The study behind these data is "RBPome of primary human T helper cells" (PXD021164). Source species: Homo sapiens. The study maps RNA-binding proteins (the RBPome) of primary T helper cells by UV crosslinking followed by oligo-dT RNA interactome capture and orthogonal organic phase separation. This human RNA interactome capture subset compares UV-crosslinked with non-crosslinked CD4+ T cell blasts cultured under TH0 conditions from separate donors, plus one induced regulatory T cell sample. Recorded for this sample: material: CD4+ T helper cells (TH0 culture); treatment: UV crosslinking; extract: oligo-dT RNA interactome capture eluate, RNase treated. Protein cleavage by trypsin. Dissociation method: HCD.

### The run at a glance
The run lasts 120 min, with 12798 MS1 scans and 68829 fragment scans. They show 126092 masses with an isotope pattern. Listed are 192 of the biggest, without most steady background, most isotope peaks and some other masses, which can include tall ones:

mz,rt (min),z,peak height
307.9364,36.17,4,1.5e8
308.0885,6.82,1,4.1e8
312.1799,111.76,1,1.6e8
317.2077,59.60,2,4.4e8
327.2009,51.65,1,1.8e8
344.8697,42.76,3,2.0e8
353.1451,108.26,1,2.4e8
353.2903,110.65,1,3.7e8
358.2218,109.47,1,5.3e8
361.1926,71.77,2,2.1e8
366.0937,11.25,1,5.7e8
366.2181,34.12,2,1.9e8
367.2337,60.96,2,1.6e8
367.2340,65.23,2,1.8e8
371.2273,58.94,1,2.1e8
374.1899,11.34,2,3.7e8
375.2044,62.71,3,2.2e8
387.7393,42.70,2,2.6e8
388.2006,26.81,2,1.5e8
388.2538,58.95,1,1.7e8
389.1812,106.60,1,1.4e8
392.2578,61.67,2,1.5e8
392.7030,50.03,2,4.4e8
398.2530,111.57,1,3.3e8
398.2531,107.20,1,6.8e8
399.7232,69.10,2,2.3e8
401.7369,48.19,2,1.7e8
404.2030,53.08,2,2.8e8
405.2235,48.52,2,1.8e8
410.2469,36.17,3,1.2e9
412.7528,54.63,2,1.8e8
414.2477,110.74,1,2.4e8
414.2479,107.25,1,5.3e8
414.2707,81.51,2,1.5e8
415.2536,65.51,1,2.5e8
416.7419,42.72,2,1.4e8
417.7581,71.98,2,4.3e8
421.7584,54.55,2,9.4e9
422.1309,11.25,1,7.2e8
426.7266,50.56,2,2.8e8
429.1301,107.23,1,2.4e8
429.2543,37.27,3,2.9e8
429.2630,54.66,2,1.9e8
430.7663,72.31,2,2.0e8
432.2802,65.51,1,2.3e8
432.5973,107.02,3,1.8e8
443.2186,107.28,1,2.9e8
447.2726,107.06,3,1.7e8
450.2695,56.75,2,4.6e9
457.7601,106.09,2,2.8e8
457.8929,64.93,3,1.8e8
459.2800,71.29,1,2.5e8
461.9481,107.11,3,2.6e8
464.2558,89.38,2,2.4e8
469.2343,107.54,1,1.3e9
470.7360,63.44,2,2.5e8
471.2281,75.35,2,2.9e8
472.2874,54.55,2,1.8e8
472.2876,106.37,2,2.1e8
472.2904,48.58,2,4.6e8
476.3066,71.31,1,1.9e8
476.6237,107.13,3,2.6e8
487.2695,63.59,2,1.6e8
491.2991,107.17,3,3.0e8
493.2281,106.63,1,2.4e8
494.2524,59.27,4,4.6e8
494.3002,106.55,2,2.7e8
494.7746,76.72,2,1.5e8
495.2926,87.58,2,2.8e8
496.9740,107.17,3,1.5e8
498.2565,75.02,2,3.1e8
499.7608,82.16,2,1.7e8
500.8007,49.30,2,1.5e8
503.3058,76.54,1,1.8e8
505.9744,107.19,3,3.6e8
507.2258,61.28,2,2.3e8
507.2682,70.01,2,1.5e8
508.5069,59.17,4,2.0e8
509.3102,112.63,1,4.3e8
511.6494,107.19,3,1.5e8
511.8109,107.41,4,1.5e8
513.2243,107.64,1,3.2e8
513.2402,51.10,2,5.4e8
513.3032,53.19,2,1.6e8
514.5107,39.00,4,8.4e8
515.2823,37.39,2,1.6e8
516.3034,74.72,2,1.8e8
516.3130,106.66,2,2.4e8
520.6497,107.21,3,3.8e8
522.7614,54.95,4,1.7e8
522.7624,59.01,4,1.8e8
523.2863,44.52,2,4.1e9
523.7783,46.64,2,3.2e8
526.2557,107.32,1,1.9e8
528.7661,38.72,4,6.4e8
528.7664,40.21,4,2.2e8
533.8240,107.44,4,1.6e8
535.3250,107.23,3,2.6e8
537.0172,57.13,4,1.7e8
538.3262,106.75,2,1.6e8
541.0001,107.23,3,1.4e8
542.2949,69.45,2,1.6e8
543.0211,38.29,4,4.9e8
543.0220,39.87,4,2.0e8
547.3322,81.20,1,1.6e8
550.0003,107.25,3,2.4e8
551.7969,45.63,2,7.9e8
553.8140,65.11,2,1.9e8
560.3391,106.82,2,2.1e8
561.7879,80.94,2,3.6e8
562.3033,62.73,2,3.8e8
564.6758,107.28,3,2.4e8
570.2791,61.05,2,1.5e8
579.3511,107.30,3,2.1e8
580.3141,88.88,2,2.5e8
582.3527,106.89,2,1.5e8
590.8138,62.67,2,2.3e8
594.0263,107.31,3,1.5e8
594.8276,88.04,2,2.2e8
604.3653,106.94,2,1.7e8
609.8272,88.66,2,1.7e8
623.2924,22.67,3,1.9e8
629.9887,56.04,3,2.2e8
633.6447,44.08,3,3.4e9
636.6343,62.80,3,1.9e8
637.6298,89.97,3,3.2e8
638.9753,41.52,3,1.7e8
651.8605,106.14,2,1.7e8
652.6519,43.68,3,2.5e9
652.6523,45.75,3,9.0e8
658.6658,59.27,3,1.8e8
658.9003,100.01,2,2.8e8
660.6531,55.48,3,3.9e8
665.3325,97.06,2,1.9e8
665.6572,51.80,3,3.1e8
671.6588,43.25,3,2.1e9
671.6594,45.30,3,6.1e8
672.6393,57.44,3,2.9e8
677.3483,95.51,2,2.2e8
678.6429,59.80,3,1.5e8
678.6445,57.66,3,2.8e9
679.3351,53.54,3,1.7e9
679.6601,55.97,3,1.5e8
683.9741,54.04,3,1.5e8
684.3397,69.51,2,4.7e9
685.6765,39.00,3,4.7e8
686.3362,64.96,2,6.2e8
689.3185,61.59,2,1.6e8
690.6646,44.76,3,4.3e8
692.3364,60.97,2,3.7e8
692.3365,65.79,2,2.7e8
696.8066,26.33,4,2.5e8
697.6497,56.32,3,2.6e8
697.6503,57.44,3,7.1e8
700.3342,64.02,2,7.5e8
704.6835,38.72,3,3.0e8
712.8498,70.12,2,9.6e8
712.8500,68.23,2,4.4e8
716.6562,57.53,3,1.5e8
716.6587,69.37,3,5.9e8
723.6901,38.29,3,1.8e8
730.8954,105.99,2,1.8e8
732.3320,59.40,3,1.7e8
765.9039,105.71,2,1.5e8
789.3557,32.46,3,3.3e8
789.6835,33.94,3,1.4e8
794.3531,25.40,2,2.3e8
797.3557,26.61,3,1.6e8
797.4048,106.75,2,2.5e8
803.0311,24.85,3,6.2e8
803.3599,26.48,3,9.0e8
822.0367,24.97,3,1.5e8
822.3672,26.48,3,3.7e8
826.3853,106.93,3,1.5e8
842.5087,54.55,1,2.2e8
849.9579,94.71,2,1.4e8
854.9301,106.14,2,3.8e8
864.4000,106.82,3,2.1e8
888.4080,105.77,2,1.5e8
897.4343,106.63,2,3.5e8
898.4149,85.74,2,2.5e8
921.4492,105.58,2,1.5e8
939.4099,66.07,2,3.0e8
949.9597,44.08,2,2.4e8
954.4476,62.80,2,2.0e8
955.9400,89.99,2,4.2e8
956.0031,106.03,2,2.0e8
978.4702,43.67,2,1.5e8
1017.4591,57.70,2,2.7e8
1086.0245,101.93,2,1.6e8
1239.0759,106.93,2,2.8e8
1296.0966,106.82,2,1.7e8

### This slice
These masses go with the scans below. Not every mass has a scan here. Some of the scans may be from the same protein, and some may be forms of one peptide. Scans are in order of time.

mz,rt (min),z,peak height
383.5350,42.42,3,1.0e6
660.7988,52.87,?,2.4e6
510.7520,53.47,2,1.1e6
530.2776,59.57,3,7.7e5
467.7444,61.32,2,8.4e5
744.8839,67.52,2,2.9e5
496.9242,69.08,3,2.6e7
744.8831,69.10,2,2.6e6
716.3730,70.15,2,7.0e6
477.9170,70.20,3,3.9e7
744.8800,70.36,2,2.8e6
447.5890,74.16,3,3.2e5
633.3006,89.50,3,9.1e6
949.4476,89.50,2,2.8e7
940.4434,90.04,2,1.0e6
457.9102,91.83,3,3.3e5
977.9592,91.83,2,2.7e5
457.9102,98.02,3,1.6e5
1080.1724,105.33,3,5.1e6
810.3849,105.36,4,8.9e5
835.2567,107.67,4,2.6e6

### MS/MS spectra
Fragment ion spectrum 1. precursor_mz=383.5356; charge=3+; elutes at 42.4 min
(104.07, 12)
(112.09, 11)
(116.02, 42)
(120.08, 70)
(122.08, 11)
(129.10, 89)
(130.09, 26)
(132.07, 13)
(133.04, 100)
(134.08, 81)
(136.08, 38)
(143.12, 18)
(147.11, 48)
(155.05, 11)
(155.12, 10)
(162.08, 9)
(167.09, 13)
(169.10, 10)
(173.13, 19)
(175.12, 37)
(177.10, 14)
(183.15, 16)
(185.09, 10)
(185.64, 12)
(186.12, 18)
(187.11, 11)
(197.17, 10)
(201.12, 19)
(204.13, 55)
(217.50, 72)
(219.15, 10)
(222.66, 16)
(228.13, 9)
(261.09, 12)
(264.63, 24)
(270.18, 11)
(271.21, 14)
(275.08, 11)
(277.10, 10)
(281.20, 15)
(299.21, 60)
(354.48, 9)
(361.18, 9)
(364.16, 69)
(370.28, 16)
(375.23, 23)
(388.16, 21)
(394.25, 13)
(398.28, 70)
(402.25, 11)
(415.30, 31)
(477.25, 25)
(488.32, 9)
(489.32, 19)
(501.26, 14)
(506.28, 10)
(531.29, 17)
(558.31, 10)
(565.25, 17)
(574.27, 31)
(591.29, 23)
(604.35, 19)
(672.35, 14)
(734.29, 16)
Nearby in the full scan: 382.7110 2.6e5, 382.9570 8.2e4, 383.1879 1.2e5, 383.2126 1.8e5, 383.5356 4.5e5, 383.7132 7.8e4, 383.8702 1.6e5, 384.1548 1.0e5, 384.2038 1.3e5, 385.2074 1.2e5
ID: KGIVC[+57.0215]NLC[+57.0215]GK (near certain, 99%)
Fragment assignments:
147.11 y1 +K
204.13 y2 +G
364.16 y3 +C[+57.0215]
477.25 y4 +L
591.29 y5 +N
186.12 b2 +KG
299.21 b3 +I
398.28 b4 +V
558.31 b5 +C[+57.0215]
672.35 b6 +N
129.10 y1-H2O
130.09 y1-NH3
187.11 y2-NH3
574.27 y5-NH3
734.29 y6-NH3
169.10 b2-NH3
281.20 b3-H2O
271.21 a3
370.28 a4
388.16 int C[+57.0215]NL
133.04 immonium C(cam)

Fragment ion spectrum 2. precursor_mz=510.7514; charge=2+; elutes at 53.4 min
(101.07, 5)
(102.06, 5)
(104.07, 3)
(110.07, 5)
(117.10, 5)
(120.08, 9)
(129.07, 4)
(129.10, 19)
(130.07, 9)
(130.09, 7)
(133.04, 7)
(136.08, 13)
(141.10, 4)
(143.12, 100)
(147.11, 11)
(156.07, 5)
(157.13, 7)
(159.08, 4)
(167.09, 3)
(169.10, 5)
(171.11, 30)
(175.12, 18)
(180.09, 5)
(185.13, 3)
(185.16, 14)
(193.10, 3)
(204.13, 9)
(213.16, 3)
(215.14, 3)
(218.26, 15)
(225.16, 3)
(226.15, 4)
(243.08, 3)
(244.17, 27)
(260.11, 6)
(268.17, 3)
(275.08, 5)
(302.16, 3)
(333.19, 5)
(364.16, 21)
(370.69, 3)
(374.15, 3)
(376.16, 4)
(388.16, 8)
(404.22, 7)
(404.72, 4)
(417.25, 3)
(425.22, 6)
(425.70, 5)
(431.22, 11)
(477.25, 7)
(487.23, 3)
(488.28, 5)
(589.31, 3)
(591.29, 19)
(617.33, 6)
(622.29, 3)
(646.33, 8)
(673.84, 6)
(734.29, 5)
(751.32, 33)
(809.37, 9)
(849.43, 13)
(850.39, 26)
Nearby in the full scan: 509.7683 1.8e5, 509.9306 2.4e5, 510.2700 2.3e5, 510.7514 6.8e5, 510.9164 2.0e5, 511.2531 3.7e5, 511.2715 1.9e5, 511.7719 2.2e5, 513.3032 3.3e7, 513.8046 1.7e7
Against scan 1, the neutral mass is about 128.10 Da lighter. The peaks in common include that scan's y1, y2, y3, y4 and y5. Shifted by that mass: scan 1's b3 to 171.11 (b2 here).
ID: GIVC[+57.0215]NLC[+57.0215]GK (near certain, 99%)
Fragment assignments:
147.11 y1 +K
204.13 y2 +G
364.16 y3 +C[+57.0215]
477.25 y4 +L
591.29 y5 +N
751.32 y6 +C[+57.0215]
376.16 y6²⁺
850.39 y7 +V
425.70 y7²⁺
171.11 b2 +GI
129.10 y1-H2O
130.09 y1-NH3
734.29 y6-NH3
143.12 a2
185.16 int IV-CO
213.16 int IV
260.11 int VC[+57.0215]
275.08 int C[+57.0215]N
374.15 int VC[+57.0215]N
388.16 int C[+57.0215]NL
487.23 int IVC[+57.0215]N
133.04 immonium C(cam)

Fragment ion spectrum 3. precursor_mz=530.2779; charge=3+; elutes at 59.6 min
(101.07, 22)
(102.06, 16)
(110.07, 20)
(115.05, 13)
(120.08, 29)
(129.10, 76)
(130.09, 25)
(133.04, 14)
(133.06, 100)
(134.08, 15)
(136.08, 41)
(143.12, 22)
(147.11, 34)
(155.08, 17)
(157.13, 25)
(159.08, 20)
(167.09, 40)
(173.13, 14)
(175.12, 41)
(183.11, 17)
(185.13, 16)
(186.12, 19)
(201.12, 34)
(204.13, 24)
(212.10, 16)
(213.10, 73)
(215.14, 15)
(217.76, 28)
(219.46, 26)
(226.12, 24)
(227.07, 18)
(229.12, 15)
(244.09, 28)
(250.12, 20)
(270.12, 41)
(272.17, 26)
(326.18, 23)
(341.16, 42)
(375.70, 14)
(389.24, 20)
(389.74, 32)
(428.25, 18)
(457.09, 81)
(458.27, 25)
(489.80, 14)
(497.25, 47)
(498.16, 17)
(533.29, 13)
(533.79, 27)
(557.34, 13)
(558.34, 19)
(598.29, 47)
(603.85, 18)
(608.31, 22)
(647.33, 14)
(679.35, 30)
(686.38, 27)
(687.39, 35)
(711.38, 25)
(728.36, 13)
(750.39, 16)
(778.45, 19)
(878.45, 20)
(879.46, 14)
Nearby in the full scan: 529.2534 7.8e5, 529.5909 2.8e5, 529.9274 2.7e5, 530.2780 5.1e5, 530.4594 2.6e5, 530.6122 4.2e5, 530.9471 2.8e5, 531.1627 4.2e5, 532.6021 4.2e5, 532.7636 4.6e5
ID: AVHNSVAAQLTGVAGH[+57.0215] (very likely, 90%)
Fragment assignments:
213.10 y1 +H[+57.0215]
270.12 y2 +G
341.16 y3 +A
497.25 y5 +GV
598.29 y6 +T
711.38 y7 +L
608.31 b6
679.35 b7 +A
750.39 b8 +A
375.70 b8²⁺
878.45 b9 +Q
143.12 a2
101.07 immonium Q
110.07 immonium H

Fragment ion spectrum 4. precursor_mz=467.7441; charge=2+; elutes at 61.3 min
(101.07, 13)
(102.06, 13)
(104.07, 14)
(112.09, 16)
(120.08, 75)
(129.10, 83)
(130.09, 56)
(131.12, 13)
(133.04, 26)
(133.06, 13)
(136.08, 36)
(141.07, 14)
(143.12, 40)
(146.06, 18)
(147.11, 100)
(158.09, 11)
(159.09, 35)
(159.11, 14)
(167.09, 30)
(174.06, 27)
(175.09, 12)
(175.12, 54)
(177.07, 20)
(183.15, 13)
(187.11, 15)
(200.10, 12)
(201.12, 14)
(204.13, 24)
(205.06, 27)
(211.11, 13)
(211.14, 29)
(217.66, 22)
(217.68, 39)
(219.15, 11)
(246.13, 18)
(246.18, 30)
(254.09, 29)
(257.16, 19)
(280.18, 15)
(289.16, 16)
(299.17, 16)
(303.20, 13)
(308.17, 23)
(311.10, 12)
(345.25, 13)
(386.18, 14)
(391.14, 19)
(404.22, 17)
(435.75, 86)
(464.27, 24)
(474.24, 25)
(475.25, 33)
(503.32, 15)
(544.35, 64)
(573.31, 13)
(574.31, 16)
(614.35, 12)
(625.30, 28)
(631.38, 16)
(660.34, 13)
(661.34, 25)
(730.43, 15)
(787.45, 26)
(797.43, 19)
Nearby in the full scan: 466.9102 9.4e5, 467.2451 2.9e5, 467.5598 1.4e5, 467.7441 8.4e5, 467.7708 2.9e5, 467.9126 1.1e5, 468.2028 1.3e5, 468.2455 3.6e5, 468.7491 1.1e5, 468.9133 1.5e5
ID: M[+15.9949]GWAQVVK (near certain, 99%)
Fragment assignments:
147.11 y1 +K
246.18 y2 +V
345.25 y3 +V
544.35 y5 +AQ
730.43 y6 +W
787.45 y7 +G
205.06 b2 +M[+15.9949]G
391.14 b3 +W
129.10 y1-H2O
130.09 y1-NH3
141.07 b2-CH4SO
177.07 a2
435.75 precursor-CH4SO²⁺
299.17 int AQV
386.18 int WAQ
101.07 immonium Q
159.09 immonium W

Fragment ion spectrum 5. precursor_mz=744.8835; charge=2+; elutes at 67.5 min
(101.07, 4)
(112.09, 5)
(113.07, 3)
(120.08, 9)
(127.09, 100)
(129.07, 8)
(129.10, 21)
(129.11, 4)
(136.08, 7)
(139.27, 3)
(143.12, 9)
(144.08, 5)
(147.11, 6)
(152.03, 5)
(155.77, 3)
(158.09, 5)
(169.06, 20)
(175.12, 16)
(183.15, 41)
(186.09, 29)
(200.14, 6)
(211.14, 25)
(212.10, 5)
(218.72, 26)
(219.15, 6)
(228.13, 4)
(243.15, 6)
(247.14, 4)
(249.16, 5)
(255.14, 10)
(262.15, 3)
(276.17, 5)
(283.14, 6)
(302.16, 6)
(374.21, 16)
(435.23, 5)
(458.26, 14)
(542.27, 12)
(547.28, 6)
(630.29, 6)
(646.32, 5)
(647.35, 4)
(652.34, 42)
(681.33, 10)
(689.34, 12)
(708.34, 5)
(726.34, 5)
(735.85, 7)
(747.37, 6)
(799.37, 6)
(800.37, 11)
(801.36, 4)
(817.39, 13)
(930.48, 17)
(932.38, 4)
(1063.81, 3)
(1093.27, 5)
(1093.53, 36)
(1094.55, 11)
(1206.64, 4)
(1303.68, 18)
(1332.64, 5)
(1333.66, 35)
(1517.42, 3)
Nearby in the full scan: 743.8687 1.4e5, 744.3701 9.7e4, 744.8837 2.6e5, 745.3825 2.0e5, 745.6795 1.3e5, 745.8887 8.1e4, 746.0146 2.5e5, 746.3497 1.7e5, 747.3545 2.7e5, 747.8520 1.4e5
ID: GQPIYIQFSNH[+57.0215]K (likely, 70%)
Fragment assignments:
147.11 y1 +K
542.27 y4 +SNH[+57.0215]
689.34 y5 +F
817.39 y6 +Q
930.48 y7 +I
1093.53 y8 +Y
547.28 y8²⁺
1206.64 y9 +I
1303.68 y10 +P
652.34 y10²⁺
186.09 b2 +GQ
283.14 b3 +P
129.10 y1-H2O
800.37 y6-NH3
169.06 b2-NH3
158.09 a2
255.14 a3
374.21 int PIY
101.07 immonium Q
120.08 immonium F
136.08 immonium Y

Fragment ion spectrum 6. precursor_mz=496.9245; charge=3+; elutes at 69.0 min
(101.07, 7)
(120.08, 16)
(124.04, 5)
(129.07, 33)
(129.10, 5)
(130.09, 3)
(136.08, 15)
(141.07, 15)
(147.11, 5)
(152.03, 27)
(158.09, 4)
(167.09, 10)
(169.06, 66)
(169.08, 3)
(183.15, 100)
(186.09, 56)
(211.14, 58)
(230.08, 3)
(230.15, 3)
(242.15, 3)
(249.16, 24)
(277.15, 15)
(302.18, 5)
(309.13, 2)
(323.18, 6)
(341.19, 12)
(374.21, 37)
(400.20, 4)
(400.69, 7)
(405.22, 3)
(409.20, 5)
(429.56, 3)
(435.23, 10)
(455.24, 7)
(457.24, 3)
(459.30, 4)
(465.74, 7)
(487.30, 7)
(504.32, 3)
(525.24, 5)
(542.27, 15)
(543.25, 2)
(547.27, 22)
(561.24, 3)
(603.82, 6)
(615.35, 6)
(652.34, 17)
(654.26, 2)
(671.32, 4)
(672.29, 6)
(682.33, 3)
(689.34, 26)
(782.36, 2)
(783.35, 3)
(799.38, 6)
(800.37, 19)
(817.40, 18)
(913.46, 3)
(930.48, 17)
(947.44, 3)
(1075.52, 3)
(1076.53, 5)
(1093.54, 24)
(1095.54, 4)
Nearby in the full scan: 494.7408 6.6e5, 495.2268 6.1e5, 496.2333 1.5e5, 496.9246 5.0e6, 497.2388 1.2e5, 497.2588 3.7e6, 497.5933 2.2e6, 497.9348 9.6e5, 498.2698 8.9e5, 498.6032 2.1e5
ID: GQPIYIQFSNH[+57.0215]K (very likely, 90%)
Fragment assignments:
147.11 y1 +K
341.19 y2 +H[+57.0215]
455.24 y3 +N
542.27 y4 +S
689.34 y5 +F
817.40 y6 +Q
409.20 y6²⁺
930.48 y7 +I
465.74 y7²⁺
1093.54 y8 +Y
547.27 y8²⁺
603.82 y9²⁺ +I
652.34 y10²⁺ +P
435.23 y10³⁺
186.09 b2 +GQ
129.10 y1-H2O
130.09 y1-NH3
323.18 y2-H2O
525.24 y4-NH3
799.38 y6-H2O
800.37 y6-NH3
400.20 y6-H2O²⁺
400.69 y6-NH3²⁺
913.46 y7-NH3
169.06 b2-NH3
158.09 a2
183.15 int PI-CO
211.14 int PI
242.15 int IQ
249.16 int IY-CO
277.15 int IY
309.13 int NH[+57.0215]
374.21 int PIY
405.22 int YIQ
615.35 int PIYIQ
101.07 immonium Q
120.08 immonium F
136.08 immonium Y

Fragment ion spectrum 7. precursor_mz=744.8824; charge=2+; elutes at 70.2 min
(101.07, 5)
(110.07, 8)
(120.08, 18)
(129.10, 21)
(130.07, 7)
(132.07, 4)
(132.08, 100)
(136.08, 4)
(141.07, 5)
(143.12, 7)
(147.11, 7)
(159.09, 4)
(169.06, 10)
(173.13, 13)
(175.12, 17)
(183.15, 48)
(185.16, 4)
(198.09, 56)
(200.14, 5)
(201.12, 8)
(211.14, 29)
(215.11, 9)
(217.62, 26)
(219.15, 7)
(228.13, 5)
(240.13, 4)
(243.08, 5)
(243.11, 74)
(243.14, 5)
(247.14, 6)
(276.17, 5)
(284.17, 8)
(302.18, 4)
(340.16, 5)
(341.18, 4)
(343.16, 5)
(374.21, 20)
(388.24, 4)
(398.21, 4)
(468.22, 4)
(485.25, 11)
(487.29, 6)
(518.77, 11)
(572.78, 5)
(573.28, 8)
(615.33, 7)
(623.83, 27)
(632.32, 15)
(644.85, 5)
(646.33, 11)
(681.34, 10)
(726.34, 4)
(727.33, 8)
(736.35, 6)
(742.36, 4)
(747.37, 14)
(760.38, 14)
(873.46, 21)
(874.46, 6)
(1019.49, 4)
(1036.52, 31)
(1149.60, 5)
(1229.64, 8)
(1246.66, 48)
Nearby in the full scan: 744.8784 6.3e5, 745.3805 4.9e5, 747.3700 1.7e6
ID: [+57.0215]-GQPIYIQFSNHK (likely, 70%)
Fragment assignments:
147.11 y1 +K
284.17 y2 +H
398.21 y3 +N
485.25 y4 +S
632.32 y5 +F
760.38 y6 +Q
873.46 y7 +I
1036.52 y8 +Y
518.77 y8²⁺
1149.60 y9 +I
1246.66 y10 +P
623.83 y10²⁺
243.11 b2 +[+57.0215]-GQ
340.16 b3 +P
129.10 y1-H2O
468.22 y4-NH3
742.36 y6-H2O
1019.49 y8-NH3
1229.64 y10-NH3
615.33 y10-NH3²⁺
215.11 a2
374.21 int PIY
487.29 int PIYI
101.07 immonium Q
110.07 immonium H
120.08 immonium F
136.08 immonium Y

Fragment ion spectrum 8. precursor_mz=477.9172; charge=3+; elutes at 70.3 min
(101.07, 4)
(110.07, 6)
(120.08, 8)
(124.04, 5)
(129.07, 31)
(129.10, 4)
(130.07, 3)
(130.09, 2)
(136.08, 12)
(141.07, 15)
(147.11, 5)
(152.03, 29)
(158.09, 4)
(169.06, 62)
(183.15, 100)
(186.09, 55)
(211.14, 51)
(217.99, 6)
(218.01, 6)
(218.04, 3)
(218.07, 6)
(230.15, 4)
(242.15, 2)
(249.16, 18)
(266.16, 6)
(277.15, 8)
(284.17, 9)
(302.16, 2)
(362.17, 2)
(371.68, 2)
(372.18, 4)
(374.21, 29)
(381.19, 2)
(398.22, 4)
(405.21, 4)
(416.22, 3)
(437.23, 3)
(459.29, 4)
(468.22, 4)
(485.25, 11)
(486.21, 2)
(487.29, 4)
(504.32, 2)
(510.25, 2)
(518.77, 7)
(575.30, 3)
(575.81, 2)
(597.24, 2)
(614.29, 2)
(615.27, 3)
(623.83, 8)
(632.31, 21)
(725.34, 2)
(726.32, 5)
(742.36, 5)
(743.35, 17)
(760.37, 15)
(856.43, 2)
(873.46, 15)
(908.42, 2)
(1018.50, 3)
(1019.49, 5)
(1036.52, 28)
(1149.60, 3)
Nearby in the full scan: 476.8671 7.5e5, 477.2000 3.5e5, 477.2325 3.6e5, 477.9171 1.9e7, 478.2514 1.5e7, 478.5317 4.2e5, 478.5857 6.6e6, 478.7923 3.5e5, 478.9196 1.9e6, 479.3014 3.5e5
Compared with scan 6, the neutral mass is about 57.02 Da lighter. Shared peaks include that scan's b2 and y1. Shifted by that mass: that scan's y2 to 284.17, y3 to 398.22, y4 to 485.25, y5 to 632.31, y6 to 760.37.
ID: GQPIYIQFSNHK (near certain, 99%)
Fragment assignments:
147.11 y1 +K
284.17 y2 +H
398.22 y3 +N
485.25 y4 +S
632.31 y5 +F
760.37 y6 +Q
873.46 y7 +I
437.23 y7²⁺
1036.52 y8 +Y
518.77 y8²⁺
1149.60 y9 +I
575.30 y9²⁺
623.83 y10²⁺ +P
416.22 y10³⁺
186.09 b2 +GQ
129.10 y1-H2O
130.09 y1-NH3
266.16 y2-H2O
381.19 y3-NH3
468.22 y4-NH3
742.36 y6-H2O
743.35 y6-NH3
371.68 y6-H2O²⁺
372.18 y6-NH3²⁺
856.43 y7-NH3
1018.50 y8-H2O
1019.49 y8-NH3
510.25 y8-NH3²⁺
169.06 b2-NH3
158.09 a2
183.15 int PI-CO
211.14 int PI
242.15 int IQ
249.16 int IY-CO
277.15 int IY
374.21 int PIY
405.21 int YIQ
486.21 int FSNH
487.29 int PIYI
101.07 immonium Q
110.07 immonium H
120.08 immonium F
136.08 immonium Y

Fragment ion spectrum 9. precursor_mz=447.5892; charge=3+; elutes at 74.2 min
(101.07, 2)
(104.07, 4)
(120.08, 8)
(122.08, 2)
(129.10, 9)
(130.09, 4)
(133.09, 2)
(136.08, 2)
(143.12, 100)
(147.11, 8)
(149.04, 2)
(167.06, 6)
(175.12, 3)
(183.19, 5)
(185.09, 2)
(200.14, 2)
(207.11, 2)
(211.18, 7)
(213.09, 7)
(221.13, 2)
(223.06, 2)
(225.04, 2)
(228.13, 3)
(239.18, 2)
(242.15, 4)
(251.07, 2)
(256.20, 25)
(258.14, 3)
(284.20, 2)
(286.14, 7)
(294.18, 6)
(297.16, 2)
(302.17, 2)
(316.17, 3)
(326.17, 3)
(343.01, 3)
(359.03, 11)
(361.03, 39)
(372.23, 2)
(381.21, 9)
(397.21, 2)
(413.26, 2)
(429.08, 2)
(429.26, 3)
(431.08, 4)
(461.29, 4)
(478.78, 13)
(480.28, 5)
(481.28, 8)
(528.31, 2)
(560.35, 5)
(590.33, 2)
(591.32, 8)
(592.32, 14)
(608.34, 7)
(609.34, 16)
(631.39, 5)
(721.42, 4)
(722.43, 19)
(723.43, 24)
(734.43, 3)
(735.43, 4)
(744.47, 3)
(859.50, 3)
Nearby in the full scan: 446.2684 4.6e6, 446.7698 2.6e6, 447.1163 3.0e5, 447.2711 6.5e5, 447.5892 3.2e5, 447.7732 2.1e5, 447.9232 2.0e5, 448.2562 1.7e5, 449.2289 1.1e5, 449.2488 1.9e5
ID: DGIVPDIAVGTKR (very likely, 90%)
Fragment assignments:
175.12 y1 +R
461.29 y4 +GTK
560.35 y5 +V
631.39 y6 +A
744.47 y7 +I
859.50 y8 +D
478.78 y9²⁺ +P
528.31 y10²⁺ +V
286.14 b3 +DGI
258.14 a3

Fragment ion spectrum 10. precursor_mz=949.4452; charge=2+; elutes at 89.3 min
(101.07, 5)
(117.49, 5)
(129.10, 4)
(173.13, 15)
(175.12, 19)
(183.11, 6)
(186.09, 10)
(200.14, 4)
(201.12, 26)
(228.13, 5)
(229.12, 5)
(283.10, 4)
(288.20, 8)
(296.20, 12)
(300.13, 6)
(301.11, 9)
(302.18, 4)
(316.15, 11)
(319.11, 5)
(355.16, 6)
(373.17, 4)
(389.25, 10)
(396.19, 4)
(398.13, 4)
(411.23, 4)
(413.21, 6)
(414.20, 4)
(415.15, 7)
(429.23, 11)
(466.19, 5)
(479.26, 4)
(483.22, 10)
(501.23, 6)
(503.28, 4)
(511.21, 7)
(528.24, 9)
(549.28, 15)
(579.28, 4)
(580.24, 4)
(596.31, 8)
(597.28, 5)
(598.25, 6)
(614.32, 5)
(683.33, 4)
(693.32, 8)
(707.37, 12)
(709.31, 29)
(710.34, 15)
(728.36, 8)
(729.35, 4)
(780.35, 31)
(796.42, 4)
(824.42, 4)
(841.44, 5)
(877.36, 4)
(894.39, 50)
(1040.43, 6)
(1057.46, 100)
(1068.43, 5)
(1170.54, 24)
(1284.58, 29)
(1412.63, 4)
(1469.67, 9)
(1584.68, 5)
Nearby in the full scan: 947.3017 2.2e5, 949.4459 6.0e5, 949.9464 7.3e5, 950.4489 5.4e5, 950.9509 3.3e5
ID: LSLDGQNIYNAC[+57.0215]C[+57.0215]TLR (near certain, 99%)
Fragment assignments:
175.12 y1 +R
288.20 y2 +L
389.25 y3 +T
549.28 y4 +C[+57.0215]
709.31 y5 +C[+57.0215]
780.35 y6 +A
894.39 y7 +N
1057.46 y8 +Y
1170.54 y9 +I
1284.58 y10 +N
1412.63 y11 +Q
1469.67 y12 +G
1584.68 y13 +D
201.12 b2 +LS
429.23 b4 +LD
614.32 b6 +GQ
728.36 b7 +N
841.44 b8 +I
877.36 y7-NH3
1040.43 y8-NH3
183.11 b2-H2O
296.20 b3-H2O
411.23 b4-H2O
596.31 b6-H2O
824.42 b8-NH3
173.13 a2
186.09 int GQ
200.14 int NI-CO
228.13 int NI
229.12 int LD
300.13 int GQN
301.11 int DGQ
316.15 int SLD
373.17 int SLDG
413.21 int GQNI
414.20 int LDGQ
101.07 immonium Q

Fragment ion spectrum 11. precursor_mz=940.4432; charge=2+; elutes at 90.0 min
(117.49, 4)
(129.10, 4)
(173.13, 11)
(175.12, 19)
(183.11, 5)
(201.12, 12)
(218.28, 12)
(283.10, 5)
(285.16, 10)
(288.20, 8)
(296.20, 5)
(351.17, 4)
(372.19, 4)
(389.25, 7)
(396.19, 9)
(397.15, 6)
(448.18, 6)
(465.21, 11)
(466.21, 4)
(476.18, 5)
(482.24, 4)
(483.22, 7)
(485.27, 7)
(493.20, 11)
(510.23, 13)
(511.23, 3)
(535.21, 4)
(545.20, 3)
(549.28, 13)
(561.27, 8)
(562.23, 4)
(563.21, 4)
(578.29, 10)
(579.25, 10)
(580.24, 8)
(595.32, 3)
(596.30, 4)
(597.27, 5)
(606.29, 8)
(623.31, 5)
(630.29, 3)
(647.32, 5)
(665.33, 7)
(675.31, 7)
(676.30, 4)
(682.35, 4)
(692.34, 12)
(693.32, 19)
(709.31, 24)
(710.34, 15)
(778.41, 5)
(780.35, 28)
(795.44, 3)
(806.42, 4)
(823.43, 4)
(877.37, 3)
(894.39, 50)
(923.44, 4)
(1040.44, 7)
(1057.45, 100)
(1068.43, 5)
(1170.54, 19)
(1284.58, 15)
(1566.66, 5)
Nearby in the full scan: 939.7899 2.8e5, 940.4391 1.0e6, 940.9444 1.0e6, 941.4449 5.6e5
Compared with scan 10, this peptide measures about 18.00 Da lighter. Shared peaks include that scan's y3, y4, y5, y6, y7, y8, y9 and y10. Shifted by that mass: scan 10's b6 to 596.30, b8 to 823.43.
ID: LSLD[-18.0106]GQNIYNAC[+57.0215]C[+57.0215]TLR (very likely, 85%)
Fragment assignments:
175.12 y1 +R
288.20 y2 +L
389.25 y3 +T
549.28 y4 +C[+57.0215]
709.31 y5 +C[+57.0215]
780.35 y6 +A
894.39 y7 +N
1057.45 y8 +Y
1170.54 y9 +I
1284.58 y10 +N
201.12 b2 +LS
596.30 b6
823.43 b8 +NI
877.37 y7-NH3
1040.44 y8-NH3
183.11 b2-H2O
296.20 b3-H2O
578.29 b6-H2O
692.34 b7-H2O
693.32 b7-NH3
173.13 a2
795.44 a8
283.10 int D[-18.0106]GQ
396.19 int LD[-18.0106]GQ
397.15 int D[-18.0106]GQN

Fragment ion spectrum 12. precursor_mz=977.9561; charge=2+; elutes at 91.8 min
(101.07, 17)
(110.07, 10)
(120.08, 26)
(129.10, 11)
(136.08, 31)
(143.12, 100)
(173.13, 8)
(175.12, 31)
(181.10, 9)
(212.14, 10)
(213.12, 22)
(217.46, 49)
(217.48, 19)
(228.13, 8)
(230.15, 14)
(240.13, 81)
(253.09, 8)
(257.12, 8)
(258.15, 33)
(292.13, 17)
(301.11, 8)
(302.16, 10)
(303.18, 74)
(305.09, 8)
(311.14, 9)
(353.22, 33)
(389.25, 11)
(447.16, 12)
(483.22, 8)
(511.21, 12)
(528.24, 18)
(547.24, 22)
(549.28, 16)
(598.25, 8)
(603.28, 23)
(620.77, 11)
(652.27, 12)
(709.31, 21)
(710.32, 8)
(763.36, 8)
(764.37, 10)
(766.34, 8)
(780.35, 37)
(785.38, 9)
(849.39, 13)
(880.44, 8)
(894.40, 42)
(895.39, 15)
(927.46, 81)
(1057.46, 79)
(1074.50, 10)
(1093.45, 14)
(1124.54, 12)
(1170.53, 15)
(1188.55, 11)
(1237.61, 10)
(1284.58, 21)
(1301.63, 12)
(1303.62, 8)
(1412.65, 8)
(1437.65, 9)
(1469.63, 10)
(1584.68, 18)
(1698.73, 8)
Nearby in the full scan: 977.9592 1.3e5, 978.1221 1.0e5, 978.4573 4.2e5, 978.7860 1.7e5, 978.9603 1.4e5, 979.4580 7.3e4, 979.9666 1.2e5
Compared with scan 10, the neutral mass is about 57.02 Da heavier. Recurring here: that scan's y5, y6, y7, y8, y9, y10, y11 and y13. Moved by the same mass: scan 10's b2 to 258.15, b7 to 785.38.
ID: [+57.0215]-LSLDGQNIYNAC[+57.0215]C[+57.0215]TLR (likely, 70%)
Fragment assignments:
175.12 y1 +R
389.25 y3 +TL
549.28 y4 +C[+57.0215]
709.31 y5 +C[+57.0215]
780.35 y6 +A
894.40 y7 +N
1057.46 y8 +Y
1170.53 y9 +I
1284.58 y10 +N
1412.65 y11 +Q
1469.63 y12 +G
1584.68 y13 +D
849.39 y14²⁺ +L
258.15 b2 +[+57.0215]-LS
785.38 b7
240.13 b2-H2O
353.22 b3-H2O
880.44 b8-H2O
143.12 a1
230.15 a2
228.13 int NI
301.11 int DGQ
101.07 immonium Q
136.08 immonium Y

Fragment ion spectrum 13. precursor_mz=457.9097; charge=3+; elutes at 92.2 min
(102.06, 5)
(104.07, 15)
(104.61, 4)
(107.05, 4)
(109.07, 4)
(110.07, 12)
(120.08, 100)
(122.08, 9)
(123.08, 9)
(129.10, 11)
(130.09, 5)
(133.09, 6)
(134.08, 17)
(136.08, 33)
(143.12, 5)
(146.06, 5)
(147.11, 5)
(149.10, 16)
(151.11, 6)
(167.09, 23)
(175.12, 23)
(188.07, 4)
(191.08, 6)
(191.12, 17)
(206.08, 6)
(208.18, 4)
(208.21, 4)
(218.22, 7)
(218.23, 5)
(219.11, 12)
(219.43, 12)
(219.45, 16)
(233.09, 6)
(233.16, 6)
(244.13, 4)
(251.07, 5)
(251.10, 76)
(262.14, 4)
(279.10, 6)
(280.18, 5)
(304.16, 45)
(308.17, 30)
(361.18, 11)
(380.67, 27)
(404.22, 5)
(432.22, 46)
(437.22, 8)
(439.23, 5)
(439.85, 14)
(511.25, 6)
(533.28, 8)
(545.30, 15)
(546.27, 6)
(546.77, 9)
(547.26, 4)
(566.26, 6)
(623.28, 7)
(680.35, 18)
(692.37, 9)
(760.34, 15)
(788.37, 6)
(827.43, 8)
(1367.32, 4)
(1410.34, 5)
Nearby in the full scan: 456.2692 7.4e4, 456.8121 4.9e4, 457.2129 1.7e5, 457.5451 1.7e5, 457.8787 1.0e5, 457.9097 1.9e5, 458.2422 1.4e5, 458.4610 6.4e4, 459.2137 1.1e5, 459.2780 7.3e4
ID: H[+57.0215]LPGAFFLGAER (toss-up, 60%); or [+57.0215]-HLPGAFFLGAER (long shot, 15%)
The fragments leave the site open.
Fragment assignments for the leading candidate:
175.12 y1 +R
304.16 y2 +E
432.22 y4 +GA
545.30 y5 +L
692.37 y6 +F
308.17 b2 +H[+57.0215]L
533.28 b5 +PGA
680.35 b6 +F
827.43 b7 +F
167.09 a1
280.18 a2
191.12 int AF-CO
219.11 int AF
102.06 immonium E
110.07 immonium H
120.08 immonium F

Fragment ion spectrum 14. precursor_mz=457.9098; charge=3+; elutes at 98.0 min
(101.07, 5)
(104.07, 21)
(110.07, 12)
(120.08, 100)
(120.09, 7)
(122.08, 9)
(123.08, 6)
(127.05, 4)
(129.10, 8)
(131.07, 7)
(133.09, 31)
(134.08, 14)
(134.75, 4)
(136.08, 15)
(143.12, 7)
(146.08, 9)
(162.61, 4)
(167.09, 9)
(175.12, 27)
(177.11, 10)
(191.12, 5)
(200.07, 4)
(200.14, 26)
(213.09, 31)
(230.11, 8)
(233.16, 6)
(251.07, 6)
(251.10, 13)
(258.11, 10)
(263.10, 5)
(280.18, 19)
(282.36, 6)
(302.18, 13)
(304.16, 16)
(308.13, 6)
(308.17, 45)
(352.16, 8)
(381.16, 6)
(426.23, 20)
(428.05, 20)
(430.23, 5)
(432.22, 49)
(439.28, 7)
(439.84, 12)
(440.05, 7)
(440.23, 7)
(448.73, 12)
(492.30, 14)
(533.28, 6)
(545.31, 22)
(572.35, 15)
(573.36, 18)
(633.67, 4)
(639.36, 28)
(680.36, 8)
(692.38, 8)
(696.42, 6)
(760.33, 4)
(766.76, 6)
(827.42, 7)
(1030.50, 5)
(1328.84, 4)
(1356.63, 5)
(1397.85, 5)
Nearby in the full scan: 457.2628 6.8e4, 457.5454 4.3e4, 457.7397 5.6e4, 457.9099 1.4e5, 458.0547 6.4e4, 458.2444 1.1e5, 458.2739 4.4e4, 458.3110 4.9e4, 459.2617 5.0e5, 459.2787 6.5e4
ID: H[+57.0215]LPGAFFLGAER (likely, 65%); or [+57.0215]-HLPGAFFLGAER (long shot, 5%)
The fragments leave the site open.
Fragment assignments for the leading candidate:
175.12 y1 +R
304.16 y2 +E
432.22 y4 +GA
545.31 y5 +L
692.38 y6 +F
308.17 b2 +H[+57.0215]L
533.28 b5 +PGA
680.36 b6 +F
827.42 b7 +F
167.09 a1
280.18 a2
258.11 int GAE
110.07 immonium H
120.08 immonium F

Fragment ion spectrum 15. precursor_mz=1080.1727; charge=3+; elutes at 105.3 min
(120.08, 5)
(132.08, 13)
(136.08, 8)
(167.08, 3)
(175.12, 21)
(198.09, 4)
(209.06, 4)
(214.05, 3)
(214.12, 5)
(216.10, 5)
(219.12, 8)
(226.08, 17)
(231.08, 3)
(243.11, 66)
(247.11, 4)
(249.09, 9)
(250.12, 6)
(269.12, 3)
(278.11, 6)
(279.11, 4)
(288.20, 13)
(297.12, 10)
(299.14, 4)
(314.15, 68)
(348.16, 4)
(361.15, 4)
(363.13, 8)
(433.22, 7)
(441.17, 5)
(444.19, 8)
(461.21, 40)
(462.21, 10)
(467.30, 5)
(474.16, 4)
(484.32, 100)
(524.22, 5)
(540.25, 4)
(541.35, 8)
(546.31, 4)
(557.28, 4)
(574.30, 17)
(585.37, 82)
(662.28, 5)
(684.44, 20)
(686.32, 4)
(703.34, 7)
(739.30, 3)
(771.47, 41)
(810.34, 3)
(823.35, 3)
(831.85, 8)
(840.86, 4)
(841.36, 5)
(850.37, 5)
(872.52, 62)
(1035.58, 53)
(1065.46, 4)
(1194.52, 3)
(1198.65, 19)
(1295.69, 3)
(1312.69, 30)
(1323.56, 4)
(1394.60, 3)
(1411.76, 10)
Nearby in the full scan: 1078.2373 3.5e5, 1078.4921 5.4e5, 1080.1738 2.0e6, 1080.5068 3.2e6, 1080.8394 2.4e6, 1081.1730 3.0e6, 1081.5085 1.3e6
ID: NQAFIEM[+15.9949]NTEEAANTM[+15.9949]VNYYTSVTPVLR (near certain, 99%)
Fragment assignments:
175.12 y1 +R
288.20 y2 +L
484.32 y4 +PV
585.37 y5 +T
684.44 y6 +V
771.47 y7 +S
872.52 y8 +T
1035.58 y9 +Y
1198.65 y10 +Y
1312.69 y11 +N
1411.76 y12 +V
243.11 b2 +NQ
314.15 b3 +A
461.21 b4 +F
574.30 b5 +I
703.34 b6 +E
850.37 b7 +M[+15.9949]
1065.46 b9 +NT
1194.52 b10 +E
1323.56 b11 +E
1394.60 b12 +A
467.30 y4-NH3
226.08 b2-NH3
297.12 b3-NH3
444.19 b4-NH3
557.28 b5-NH3
686.32 b6-NH3
433.22 a4
546.31 a5
198.09 int NT-H2O
214.12 int VN
216.10 int NT
219.12 int AF
247.11 int M[+15.9949]V
249.09 int TM[+15.9949]
250.12 int NY-CO
278.11 int NY
348.16 int TM[+15.9949]V
361.15 int M[+15.9949]VN
363.13 int M[+15.9949]NT
441.17 int NYY
524.22 int M[+15.9949]VNY
540.25 int VNYY
120.08 immonium F
136.08 immonium Y

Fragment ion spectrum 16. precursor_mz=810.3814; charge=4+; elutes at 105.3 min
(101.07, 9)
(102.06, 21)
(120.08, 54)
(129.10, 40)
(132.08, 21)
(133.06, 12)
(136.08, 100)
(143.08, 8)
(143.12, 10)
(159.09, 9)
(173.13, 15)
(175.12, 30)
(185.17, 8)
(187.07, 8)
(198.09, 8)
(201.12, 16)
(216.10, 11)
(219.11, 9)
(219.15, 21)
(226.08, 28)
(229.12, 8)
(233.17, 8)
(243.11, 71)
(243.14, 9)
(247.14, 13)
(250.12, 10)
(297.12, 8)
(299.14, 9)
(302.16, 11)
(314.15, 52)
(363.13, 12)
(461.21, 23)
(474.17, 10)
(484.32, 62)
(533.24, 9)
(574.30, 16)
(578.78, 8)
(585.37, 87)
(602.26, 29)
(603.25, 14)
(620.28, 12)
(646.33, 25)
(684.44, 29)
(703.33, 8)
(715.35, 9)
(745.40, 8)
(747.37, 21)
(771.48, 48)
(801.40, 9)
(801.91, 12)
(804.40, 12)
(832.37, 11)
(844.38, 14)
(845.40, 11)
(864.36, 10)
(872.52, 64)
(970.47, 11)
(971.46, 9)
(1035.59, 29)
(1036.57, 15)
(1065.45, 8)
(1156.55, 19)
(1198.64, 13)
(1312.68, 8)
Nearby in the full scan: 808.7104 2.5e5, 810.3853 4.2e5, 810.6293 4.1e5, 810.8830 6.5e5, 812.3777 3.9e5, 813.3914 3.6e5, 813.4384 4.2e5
Same neutral mass as scan 15, at another charge and at about the same time. The peaks in common include that scan's y4, y5, y6, y7, y8, y9, y10 and y11.
ID: NQAFIEM[+15.9949]NTEEAANTM[+15.9949]VNYYTSVTPVLR (near certain, 99%)
Fragment assignments:
175.12 y1 +R
484.32 y4 +PVL
585.37 y5 +T
684.44 y6 +V
771.48 y7 +S
872.52 y8 +T
1035.59 y9 +Y
1198.64 y10 +Y
1312.68 y11 +N
243.11 b2 +NQ
314.15 b3 +A
461.21 b4 +F
574.30 b5 +I
703.33 b6 +E
226.08 b2-NH3
297.12 b3-NH3
832.37 b7-H2O
143.08 int AA
173.13 int VT-CO
198.09 int NT-H2O
201.12 int VT
216.10 int NT
219.11 int AF
243.14 int IE
363.13 int M[+15.9949]NT
101.07 immonium Q
102.06 immonium E
120.08 immonium F
136.08 immonium Y

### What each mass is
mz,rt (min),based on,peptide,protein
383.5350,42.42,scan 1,KGIVC[+57.0215]NLC[+57.0215]GK,ZCCHC3
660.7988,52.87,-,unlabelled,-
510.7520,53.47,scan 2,GIVC[+57.0215]NLC[+57.0215]GK,ZCCHC3
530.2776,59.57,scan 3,AVHNSVAAQLTGVAGH[+57.0215],ZCCHC3
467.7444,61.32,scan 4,M[+15.9949]GWAQVVK,ZCCHC3
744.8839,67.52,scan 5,GQPIYIQFSNH[+57.0215]K (uncertain),"PTBP1, if the peptide is right"
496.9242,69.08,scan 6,GQPIYIQFSNH[+57.0215]K,PTBP1
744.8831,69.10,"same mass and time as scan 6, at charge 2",GQPIYIQFSNH[+57.0215]K,PTBP1
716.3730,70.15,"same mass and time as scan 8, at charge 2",GQPIYIQFSNHK,PTBP1
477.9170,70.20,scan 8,GQPIYIQFSNHK,PTBP1
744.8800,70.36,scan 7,[+57.0215]-GQPIYIQFSNHK (uncertain),"PTBP1, if the peptide is right"
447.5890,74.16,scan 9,DGIVPDIAVGTKR,PTBP1
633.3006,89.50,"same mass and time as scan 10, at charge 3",LSLDGQNIYNAC[+57.0215]C[+57.0215]TLR,PTBP1
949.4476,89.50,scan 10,LSLDGQNIYNAC[+57.0215]C[+57.0215]TLR,PTBP1
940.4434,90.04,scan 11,LSLD[-18.0106]GQNIYNAC[+57.0215]C[+57.0215]TLR,PTBP1
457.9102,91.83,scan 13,H[+57.0215]LPGAFFLGAER (uncertain),"ZCCHC3, if the peptide is right"
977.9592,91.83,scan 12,[+57.0215]-LSLDGQNIYNAC[+57.0215]C[+57.0215]TLR (uncertain),"PTBP1, if the peptide is right"
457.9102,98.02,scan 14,H[+57.0215]LPGAFFLGAER (uncertain),"ZCCHC3, if the peptide is right"
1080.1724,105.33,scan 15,NQAFIEM[+15.9949]NTEEAANTM[+15.9949]VNYYTSVTPVLR,PTBP1
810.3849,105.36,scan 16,NQAFIEM[+15.9949]NTEEAANTM[+15.9949]VNYYTSVTPVLR,PTBP1
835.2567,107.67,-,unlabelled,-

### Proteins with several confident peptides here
- Scans 1, 2, 3 and 4: 4 peptides of Zinc finger CCHC domain-containing protein 3 (ZCCHC3, Q9NUD5). These scans cover residues 38-45, 368-377 and 388-403 of its 403 residues. Scans 13 and 14 may belong here too.
- Scans 6, 8, 9, 10, 11, 15 and 16: 4 peptides of Polypyrimidine tract-binding protein 1 (PTBP1, P26599). These scans cover residues 2-14, 95-134 and 239-254 of its 557 residues. Scans 5, 7 and 12 may belong here too.